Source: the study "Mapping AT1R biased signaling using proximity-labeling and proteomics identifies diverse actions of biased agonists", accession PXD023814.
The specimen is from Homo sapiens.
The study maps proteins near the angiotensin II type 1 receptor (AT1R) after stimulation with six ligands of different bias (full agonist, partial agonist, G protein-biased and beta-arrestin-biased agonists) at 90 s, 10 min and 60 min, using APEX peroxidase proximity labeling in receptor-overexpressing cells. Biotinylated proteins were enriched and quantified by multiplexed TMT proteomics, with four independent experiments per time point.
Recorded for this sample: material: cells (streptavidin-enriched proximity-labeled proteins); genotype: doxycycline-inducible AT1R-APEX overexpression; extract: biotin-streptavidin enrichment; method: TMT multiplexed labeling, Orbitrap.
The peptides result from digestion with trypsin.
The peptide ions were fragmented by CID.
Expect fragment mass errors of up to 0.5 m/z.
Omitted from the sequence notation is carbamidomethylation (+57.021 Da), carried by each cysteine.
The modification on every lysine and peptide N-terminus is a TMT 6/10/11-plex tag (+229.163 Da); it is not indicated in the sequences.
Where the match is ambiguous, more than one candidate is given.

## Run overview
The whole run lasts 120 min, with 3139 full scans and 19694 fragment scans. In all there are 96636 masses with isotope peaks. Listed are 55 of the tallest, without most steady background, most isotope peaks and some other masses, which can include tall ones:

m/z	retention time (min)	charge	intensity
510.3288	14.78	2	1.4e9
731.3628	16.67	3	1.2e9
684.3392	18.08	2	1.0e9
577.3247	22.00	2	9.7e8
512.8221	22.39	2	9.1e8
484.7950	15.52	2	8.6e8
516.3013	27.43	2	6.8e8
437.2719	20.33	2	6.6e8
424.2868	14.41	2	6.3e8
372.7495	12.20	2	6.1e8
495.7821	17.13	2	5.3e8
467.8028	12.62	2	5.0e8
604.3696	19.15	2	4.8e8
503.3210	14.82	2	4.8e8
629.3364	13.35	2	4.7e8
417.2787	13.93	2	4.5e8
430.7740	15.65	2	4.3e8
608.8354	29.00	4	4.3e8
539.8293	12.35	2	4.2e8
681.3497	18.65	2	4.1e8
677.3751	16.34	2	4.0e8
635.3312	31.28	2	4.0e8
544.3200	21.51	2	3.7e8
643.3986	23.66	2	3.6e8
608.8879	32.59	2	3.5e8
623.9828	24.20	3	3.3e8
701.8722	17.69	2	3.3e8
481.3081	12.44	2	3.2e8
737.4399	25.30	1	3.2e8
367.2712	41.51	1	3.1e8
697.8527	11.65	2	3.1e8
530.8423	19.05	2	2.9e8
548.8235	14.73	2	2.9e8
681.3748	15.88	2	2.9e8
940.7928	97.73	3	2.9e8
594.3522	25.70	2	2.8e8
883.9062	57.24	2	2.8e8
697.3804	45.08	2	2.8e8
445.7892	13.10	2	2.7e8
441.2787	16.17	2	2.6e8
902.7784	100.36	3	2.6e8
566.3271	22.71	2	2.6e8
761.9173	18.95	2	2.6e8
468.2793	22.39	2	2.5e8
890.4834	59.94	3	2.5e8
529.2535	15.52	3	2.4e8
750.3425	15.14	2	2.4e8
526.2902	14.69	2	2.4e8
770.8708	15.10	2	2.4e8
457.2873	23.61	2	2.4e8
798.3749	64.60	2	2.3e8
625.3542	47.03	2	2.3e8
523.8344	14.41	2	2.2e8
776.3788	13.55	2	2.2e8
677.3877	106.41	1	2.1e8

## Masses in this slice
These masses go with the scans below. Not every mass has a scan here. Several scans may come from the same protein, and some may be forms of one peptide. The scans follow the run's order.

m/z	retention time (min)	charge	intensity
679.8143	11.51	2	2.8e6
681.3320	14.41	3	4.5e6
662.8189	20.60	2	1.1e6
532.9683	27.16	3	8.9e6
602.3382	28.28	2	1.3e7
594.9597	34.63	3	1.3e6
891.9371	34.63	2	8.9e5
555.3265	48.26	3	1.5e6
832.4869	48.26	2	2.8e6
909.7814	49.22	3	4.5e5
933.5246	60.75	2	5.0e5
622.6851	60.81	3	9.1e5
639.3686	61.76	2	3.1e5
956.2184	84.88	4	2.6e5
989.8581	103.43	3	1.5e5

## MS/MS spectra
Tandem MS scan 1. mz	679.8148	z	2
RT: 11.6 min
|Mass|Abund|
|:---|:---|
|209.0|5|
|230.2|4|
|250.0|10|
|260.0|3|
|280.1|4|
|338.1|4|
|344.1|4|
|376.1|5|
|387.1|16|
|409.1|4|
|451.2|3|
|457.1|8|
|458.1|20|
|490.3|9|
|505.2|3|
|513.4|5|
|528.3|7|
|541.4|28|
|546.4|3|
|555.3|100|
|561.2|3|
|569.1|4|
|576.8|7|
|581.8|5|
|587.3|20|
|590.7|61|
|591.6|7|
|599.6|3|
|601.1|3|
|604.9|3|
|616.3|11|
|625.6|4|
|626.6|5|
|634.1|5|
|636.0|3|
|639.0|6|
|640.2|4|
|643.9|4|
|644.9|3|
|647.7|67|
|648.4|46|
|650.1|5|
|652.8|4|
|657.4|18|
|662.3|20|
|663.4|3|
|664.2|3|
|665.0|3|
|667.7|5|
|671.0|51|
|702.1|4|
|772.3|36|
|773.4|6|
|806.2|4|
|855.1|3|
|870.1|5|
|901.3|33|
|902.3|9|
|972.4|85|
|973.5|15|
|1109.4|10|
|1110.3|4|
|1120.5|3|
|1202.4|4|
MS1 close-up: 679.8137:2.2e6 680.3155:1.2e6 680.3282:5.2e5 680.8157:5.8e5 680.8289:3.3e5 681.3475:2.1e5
Best candidate: NLAEDEAHAC (prob. 0.99)
Protein: Lethal(2) giant larvae protein homolog 1 (LLGL1, Q15334)
Interpreted peaks: {"555.3": "b8(2+)", "972.4": "b7", "590.7": "b9(2+)", "671.0": "precursor-H2O(2+)", "772.3": "b5", "901.3": "b6", "587.3": "y5", "458.1": "y4", "657.4": "b4", "387.1": "y3", "973.5": "b7+i", "250.0": "y2", "1109.4": "b8", "902.3": "y8", "457.1": "b2", "528.3": "b3", "773.4": "b5+i", "569.1": "y5-H2O", "1110.3": "b8+i", "702.1": "y6", "344.1": "b1"}

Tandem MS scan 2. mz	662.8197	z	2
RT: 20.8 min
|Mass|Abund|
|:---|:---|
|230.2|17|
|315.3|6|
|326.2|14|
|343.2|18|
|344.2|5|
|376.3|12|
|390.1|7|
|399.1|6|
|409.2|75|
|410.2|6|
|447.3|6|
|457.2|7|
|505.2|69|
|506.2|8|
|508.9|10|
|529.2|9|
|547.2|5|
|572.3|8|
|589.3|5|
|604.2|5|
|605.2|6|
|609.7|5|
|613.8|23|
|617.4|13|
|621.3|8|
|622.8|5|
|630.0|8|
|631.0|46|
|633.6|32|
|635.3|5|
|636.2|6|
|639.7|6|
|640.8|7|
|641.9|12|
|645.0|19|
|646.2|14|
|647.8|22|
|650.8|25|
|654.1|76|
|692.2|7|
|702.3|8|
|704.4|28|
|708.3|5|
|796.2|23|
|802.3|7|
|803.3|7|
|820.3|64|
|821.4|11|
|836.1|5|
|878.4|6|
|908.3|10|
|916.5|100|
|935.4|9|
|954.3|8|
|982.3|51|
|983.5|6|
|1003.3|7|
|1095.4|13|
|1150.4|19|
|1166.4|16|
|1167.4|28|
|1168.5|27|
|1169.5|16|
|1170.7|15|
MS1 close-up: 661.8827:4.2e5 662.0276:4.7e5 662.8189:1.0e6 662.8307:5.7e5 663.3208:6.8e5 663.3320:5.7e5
Best candidate: CDQYWPAR (prob. 0.99)
Protein: Receptor-type tyrosine-protein phosphatase F (PTPRF, P10586)
Interpreted peaks: {"654.1": "precursor-H2O(2+)", "505.2": "b2", "820.3": "y6", "982.3": "b5", "796.2": "b4", "1150.4": "b7", "343.2": "y3", "326.2": "y3-NH3", "821.4": "y6+i", "529.2": "y4", "935.4": "y7", "506.2": "b2+i", "954.3": "a5", "803.3": "y6-NH3", "692.2": "y5", "390.1": "b1", "802.3": "y6-H2O", "983.5": "b5+i", "605.2": "a3"}

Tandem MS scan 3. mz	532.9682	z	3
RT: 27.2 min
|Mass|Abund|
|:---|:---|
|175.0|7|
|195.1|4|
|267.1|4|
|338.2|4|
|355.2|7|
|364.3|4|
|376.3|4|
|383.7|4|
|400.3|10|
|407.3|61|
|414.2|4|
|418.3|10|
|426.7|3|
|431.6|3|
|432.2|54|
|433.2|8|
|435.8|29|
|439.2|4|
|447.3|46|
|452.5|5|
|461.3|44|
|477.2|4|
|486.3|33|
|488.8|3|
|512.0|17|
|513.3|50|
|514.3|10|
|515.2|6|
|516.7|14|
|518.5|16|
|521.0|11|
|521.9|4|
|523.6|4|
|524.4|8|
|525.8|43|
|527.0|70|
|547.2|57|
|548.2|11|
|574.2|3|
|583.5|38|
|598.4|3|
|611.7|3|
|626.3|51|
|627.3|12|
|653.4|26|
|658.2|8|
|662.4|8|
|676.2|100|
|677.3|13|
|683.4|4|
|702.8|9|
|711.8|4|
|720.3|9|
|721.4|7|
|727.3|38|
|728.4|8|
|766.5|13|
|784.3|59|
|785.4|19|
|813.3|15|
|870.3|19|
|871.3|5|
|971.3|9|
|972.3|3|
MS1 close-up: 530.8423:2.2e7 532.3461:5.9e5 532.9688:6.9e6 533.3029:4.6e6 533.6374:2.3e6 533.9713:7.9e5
Best candidate: GLLLTGHEDGTVR (prob. 0.99)
Protein: Lethal(2) giant larvae protein homolog 1 (LLGL1, Q15334)
Interpreted peaks: {"676.2": "y6", "527.0": "precursor-H2O(3+)", "407.3": "y7(2+)", "784.3": "b6", "547.2": "y5", "432.2": "y4", "626.3": "b4", "513.3": "b3", "461.3": "b7(2+)", "525.8": "b8(2+)", "583.5": "b9(2+)", "727.3": "b5", "486.3": "y9(2+)", "435.8": "y8(2+)", "653.4": "b11-H2O(2+)", "785.4": "b6+i", "870.3": "y8", "813.3": "y7", "516.7": "b8-H2O(2+)", "677.3": "y6+i", "627.3": "b4+i", "548.2": "y5+i", "514.3": "b3+i", "400.3": "b2", "702.8": "b12-H2O(2+)", "971.3": "y9", "728.4": "b5+i", "662.4": "b11(2+)", "433.2": "y4+i", "658.2": "y6-H2O", "175.0": "y1", "871.3": "y8+i", "383.7": "b6-H2O(2+)", "414.2": "y4-H2O", "711.8": "b12(2+)", "477.2": "y9-H2O(2+)", "972.3": "y9+i", "574.2": "b9-H2O(2+)", "426.7": "y8-H2O(2+)", "611.7": "b10(2+)"}

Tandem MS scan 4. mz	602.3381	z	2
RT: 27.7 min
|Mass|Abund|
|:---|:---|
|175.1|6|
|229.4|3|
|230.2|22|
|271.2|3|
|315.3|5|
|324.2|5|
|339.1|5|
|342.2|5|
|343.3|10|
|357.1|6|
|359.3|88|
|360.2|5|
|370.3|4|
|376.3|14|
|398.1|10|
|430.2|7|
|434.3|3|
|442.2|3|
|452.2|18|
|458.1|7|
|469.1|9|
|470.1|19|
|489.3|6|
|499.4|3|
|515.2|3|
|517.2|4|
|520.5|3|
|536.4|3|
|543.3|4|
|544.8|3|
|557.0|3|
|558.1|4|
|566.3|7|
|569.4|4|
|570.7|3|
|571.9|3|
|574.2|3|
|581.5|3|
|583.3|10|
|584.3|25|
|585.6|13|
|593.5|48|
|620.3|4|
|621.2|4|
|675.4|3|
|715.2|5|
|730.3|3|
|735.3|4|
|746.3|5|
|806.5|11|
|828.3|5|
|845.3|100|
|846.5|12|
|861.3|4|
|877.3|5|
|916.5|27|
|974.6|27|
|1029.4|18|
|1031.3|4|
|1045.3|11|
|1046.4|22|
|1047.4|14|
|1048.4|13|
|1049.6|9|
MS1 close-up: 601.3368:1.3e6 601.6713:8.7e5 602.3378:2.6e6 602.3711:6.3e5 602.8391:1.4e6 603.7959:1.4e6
Best candidate: PAANFDAIR (prob. 0.90)
Interpreted peaks: {"845.3": "b6", "359.3": "y3", "593.5": "precursor-H2O(2+)", "916.5": "b7", "1029.4": "b8", "846.5": "b6+i", "806.5": "y7", "583.3": "b4", "398.1": "b2", "469.1": "b3", "566.3": "b4-NH3", "175.1": "y1", "342.2": "y3-NH3", "828.3": "b6-NH3", "360.2": "y3+i", "877.3": "y8", "621.2": "y5", "735.3": "y6", "370.3": "a2", "730.3": "b5"}

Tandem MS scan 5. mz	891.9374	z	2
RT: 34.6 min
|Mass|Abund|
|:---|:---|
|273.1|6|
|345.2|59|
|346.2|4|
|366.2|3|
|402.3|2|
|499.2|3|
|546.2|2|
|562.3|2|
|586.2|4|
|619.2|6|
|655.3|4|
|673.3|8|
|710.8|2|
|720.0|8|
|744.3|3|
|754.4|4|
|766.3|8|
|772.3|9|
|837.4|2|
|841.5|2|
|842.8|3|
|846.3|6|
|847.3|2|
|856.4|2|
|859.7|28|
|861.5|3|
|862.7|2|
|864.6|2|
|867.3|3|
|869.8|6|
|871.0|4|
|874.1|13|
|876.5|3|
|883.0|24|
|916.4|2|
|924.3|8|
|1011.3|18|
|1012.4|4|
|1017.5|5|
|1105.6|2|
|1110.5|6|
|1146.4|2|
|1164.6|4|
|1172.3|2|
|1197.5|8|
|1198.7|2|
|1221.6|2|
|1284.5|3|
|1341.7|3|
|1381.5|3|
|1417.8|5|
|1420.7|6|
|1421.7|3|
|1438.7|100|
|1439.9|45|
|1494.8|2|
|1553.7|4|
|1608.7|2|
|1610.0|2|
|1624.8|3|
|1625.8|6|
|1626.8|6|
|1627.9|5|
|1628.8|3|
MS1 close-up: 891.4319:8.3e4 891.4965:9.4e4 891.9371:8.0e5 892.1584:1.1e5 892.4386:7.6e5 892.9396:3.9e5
Best candidate: DPGSSVSGTFGCLGGR (prob. 0.99)
Protein: Netrin receptor UNC5B (UNC5B, Q8IZJ1)
Interpreted peaks: {"1438.7": "y15", "345.2": "b1", "1439.9": "y15+i", "883.0": "precursor-H2O(2+)", "1011.3": "y10", "772.3": "b6", "766.3": "y7", "720.0": "y15(2+)", "673.3": "b5", "924.3": "y9", "1197.5": "y12", "619.2": "y6", "1420.7": "y15-H2O", "1110.5": "y11", "1017.5": "b9", "586.2": "b4", "1012.4": "y10+i", "754.4": "b6-H2O", "1164.6": "b10", "655.3": "b5-H2O", "1341.7": "y14", "1284.5": "y13", "1381.5": "b12", "867.3": "y8", "499.2": "b3", "744.3": "a6", "841.5": "b7-H2O", "1608.7": "b15", "1221.6": "b11", "916.4": "b8", "1494.8": "b13", "402.3": "y4", "562.3": "y5", "1146.4": "b10-H2O"}

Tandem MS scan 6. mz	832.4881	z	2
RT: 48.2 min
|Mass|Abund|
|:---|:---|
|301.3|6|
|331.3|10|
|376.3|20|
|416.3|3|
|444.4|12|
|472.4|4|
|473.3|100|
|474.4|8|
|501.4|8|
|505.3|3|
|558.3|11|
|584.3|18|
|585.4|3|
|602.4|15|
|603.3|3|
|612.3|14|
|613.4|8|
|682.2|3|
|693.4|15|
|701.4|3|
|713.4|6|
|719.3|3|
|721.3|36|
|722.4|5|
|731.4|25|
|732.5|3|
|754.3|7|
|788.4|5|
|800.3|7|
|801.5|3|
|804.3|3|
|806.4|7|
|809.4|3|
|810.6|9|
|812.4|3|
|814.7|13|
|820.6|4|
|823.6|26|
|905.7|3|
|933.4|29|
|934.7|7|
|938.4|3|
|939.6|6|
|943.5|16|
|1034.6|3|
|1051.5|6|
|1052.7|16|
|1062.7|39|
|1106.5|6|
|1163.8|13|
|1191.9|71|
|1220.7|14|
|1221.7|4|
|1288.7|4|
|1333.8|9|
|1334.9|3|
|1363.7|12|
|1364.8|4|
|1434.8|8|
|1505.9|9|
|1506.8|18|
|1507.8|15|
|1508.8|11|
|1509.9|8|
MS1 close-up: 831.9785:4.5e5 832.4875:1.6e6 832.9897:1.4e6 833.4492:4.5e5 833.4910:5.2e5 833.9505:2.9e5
Best candidate: TLGGYLVEEPK (prob. 0.99)
Protein: Netrin receptor UNC5B (UNC5B, Q8IZJ1)
Interpreted peaks: {"473.3": "y2 or a3", "1191.9": "b9", "1062.7": "b8", "721.3": "b5", "933.4": "b7", "823.6": "precursor-H2O(2+)", "731.4": "y4", "376.3": "y1", "584.3": "y3-H2O", "943.5": "y6", "693.4": "a5", "602.4": "y3", "1220.7": "y9", "1163.8": "y8", "444.4": "b2", "558.3": "b4", "331.3": "b1", "1333.8": "y10", "501.4": "b3", "713.4": "y4-H2O", "1106.5": "y7", "722.4": "b5+i", "1221.7": "y9+i", "1288.7": "b10", "472.4": "y6(2+)", "812.4": "y5-H2O", "603.3": "y3+i", "732.5": "y4+i", "1334.9": "y10+i", "905.7": "a7", "416.3": "a2", "1034.6": "a8"}

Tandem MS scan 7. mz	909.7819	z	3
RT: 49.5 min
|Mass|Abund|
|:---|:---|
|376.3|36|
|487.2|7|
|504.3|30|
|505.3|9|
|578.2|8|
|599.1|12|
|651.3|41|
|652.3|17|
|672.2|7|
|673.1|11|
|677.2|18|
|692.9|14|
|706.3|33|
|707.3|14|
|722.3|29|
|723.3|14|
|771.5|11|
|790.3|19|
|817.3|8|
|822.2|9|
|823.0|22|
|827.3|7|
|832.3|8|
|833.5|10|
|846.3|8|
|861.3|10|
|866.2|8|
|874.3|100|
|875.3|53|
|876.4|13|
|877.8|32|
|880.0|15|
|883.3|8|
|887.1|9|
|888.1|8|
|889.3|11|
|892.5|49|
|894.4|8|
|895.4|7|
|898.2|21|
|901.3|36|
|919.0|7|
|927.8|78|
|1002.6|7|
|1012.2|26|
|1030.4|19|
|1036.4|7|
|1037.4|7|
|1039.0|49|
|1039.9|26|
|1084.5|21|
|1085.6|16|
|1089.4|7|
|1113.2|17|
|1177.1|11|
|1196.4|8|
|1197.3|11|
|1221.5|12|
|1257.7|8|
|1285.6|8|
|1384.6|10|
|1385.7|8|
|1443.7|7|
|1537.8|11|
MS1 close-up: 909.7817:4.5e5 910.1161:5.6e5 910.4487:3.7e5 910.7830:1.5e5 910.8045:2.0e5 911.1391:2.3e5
Best candidate: TCTNPAPLN[Deamidated]GGAFCEGQAFQK (prob. 0.80); TCTN[Deamidated]PAPLNGGAFCEGQAFQK (prob. 0.05)
The site of the modification is ambiguous.
Protein: Netrin receptor UNC5B (UNC5B, Q8IZJ1)
Interpreted peaks for the leading candidate: {"874.3": "b6", "927.8": "y15(2+)", "875.3": "b6+i", "1039.0": "b18(2+)", "651.3": "y3", "376.3": "y1", "706.3": "b4", "504.3": "y2", "722.3": "y4", "1084.5": "b8", "652.3": "y3+i", "1085.6": "b8+i", "692.9": "b12(2+)", "707.3": "b4+i", "723.3": "y4+i", "833.5": "y5-NH3", "1384.6": "b12", "822.2": "y13(2+)", "505.3": "y2+i", "832.3": "y5-H2O", "846.3": "b14(2+) or a6", "1196.4": "y8", "1285.6": "a11", "1385.7": "b12+i", "672.2": "y9(2+)", "1002.6": "y17-H2O(2+)", "487.2": "y2-NH3", "1036.4": "y7"}

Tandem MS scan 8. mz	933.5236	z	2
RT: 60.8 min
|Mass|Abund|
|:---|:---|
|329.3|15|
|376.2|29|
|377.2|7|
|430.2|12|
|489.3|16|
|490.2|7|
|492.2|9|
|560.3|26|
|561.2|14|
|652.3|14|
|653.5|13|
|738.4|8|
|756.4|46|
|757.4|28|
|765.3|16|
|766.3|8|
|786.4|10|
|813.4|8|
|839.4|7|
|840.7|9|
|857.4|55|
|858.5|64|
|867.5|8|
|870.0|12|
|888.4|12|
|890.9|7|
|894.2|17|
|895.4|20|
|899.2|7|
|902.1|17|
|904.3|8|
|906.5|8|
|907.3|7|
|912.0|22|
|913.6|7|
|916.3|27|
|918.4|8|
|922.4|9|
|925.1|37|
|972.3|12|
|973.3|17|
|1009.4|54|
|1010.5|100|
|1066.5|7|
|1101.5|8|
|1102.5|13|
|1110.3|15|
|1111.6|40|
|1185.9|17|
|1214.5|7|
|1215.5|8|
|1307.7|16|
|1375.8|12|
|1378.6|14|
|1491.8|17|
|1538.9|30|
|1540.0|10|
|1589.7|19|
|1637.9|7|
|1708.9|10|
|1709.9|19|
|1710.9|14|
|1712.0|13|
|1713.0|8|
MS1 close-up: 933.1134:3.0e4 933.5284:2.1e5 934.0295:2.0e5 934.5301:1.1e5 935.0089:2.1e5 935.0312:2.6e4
Best candidate: VYCLEDTPVALK (prob. 0.99)
Protein: Netrin receptor UNC5B (UNC5B, Q8IZJ1)
Interpreted peaks: {"857.4": "y6", "1009.4": "b6", "756.4": "y5", "376.2": "y1", "757.4": "y5+i", "560.3": "y3", "765.3": "b4", "489.3": "y2", "1110.3": "b7", "329.3": "b1", "652.3": "b3", "972.3": "y7", "492.2": "b2", "1101.5": "y8", "738.4": "y5-H2O", "766.3": "b4+i", "1214.5": "y9", "377.2": "y1+i", "839.4": "y6-H2O", "490.2": "y2+i"}

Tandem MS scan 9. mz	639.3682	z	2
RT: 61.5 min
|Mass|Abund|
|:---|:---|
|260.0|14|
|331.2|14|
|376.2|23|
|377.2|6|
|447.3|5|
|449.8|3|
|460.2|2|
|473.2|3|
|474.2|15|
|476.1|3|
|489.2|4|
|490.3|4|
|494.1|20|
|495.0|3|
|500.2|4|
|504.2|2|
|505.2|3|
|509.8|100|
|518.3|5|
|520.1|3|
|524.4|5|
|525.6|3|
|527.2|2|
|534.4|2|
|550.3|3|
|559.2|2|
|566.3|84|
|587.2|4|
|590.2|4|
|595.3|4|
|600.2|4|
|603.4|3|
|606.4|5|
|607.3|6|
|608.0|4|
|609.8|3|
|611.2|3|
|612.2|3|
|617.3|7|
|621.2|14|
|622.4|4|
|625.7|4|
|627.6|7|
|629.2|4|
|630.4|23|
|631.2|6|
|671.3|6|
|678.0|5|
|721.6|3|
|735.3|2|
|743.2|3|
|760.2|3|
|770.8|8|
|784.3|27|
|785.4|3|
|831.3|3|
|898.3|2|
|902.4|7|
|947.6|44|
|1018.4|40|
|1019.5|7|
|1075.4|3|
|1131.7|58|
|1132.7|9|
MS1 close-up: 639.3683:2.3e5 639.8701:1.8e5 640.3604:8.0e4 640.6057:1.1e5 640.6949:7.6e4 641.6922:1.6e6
Best candidate: ELAQCAK (prob. 0.60)
Protein: Fanconi-associated nuclease 1 (FAN1, Q9Y2M0), if the peptide is right
Interpreted peaks: {"376.2": "y1", "630.4": "precursor-H2O(2+)", "331.2": "a1", "902.4": "b6", "607.3": "y3", "377.2": "y1+i", "671.3": "b4", "447.3": "y2", "590.2": "y3-NH3", "831.3": "b5", "460.2": "y6(2+)", "735.3": "y4"}

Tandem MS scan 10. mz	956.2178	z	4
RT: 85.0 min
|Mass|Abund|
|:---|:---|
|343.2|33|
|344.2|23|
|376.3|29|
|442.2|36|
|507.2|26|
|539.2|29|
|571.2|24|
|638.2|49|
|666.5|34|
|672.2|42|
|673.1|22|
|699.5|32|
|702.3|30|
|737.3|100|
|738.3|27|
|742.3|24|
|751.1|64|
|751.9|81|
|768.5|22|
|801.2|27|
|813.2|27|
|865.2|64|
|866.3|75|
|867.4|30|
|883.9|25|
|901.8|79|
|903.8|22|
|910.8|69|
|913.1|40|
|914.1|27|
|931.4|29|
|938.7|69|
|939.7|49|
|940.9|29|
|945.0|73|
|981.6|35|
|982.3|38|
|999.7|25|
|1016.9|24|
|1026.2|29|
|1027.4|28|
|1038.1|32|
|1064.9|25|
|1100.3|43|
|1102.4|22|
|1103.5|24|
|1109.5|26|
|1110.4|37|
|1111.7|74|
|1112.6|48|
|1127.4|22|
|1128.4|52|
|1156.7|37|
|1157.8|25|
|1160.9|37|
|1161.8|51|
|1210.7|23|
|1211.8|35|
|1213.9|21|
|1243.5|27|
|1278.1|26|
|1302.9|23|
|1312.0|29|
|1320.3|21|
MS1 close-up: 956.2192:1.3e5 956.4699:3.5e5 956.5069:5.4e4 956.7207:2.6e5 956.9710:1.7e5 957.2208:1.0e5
Best candidate: NYMVQTEDQYVFIHEALLEAATCGHTEVPAR (prob. 0.99)
Protein: Receptor-type tyrosine-protein phosphatase F (PTPRF, P10586)
Interpreted peaks: {"737.3": "b4", "866.3": "y8", "1111.7": "y20(2+)", "638.2": "b3", "672.2": "y6", "913.1": "y17(2+)", "1160.9": "y21(2+)", "442.2": "y4", "981.6": "y18(2+)", "343.2": "y3", "1038.1": "y19(2+)", "867.4": "y8+i", "813.2": "y15(2+)", "738.3": "b4+i", "1109.5": "y10-H2O", "507.2": "b2", "999.7": "b14(2+)", "571.2": "y5", "673.1": "y6+i", "903.8": "y17-H2O(2+) or y24-H2O(3+)", "1127.4": "y10"}

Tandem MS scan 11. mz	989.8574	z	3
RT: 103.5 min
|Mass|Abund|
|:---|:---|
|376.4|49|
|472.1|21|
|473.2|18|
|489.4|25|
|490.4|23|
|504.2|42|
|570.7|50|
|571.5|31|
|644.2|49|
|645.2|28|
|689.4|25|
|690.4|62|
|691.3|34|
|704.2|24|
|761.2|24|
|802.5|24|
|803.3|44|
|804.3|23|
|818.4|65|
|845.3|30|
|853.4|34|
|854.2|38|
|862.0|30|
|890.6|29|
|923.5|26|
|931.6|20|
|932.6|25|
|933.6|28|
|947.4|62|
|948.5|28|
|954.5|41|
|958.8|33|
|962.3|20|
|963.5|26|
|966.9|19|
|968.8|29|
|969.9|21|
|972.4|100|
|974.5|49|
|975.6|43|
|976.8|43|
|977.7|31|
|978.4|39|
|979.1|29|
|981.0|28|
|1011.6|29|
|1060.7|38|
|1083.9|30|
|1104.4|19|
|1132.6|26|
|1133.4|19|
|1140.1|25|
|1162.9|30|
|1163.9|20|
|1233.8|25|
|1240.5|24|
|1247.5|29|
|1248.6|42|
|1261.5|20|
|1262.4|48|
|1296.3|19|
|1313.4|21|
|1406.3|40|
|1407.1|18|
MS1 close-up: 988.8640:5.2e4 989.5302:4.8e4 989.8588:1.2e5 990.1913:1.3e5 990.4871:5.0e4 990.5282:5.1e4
Best candidate: LEGDSTDLSDQIAELQAQIAELK plus a sodium ion in place of a proton (+21.982 Da), site not determined (prob. 0.40)
Protein: Myosin-9 (MYH9, P35579), if the peptide is right
Interpreted peaks: {"947.4": "b7", "376.4": "y1", "644.2": "b4", "1262.4": "b10", "1248.6": "y21(2+)", "954.5": "y15(2+)", "1060.7": "b8", "853.4": "y13(2+)", "1083.9": "b18(2+)", "1162.9": "y19(2+)", "948.5": "b7+i", "1140.1": "b19(2+)", "489.4": "y2", "689.4": "y4", "802.5": "y5", "1313.4": "y22(2+)", "472.1": "b2"}

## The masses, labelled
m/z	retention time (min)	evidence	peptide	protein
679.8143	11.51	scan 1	NLAEDEAHAC	LLGL1
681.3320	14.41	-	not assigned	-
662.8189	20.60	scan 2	CDQYWPAR	PTPRF
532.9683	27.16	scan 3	GLLLTGHEDGTVR	LLGL1
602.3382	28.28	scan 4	PAANFDAIR	-
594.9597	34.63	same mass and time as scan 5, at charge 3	DPGSSVSGTFGCLGGR	UNC5B
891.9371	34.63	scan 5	DPGSSVSGTFGCLGGR	UNC5B
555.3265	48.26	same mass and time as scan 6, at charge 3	TLGGYLVEEPK	UNC5B
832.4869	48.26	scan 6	TLGGYLVEEPK	UNC5B
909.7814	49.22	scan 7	TCTNPAPLN[Deamidated]GGAFCEGQAFQK (site uncertain)	UNC5B
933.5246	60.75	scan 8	VYCLEDTPVALK	UNC5B
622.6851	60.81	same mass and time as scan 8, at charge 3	VYCLEDTPVALK	UNC5B
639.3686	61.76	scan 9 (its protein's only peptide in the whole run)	ELAQCAK (uncertain)	FAN1, if the peptide is right (rests on one peptide)
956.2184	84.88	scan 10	NYMVQTEDQYVFIHEALLEAATCGHTEVPAR	PTPRF
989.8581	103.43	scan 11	LEGDSTDLSDQIAELQAQIAELK, carrying a sodium ion in place of a proton (+21.982 Da) at an undetermined site (only a guess)	MYH9, if the peptide is right

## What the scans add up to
- Scans 1 and 3: 2 peptides of Lethal(2) giant larvae protein homolog 1 (LLGL1, Q15334). These scans cover residues 446-458 and 1050-1059 of its 1064 residues.
- Scans 2 and 10: 2 peptides of Receptor-type tyrosine-protein phosphatase F (PTPRF, P10586). These scans cover residues 1460-1467 and 1588-1618 of its 1907 residues.
- Scans 5, 6, 7 and 8: 4 peptides of Netrin receptor UNC5B (UNC5B, Q8IZJ1). These scans cover residues 272-292, 540-555, 714-725 and 733-743 of its 945 residues.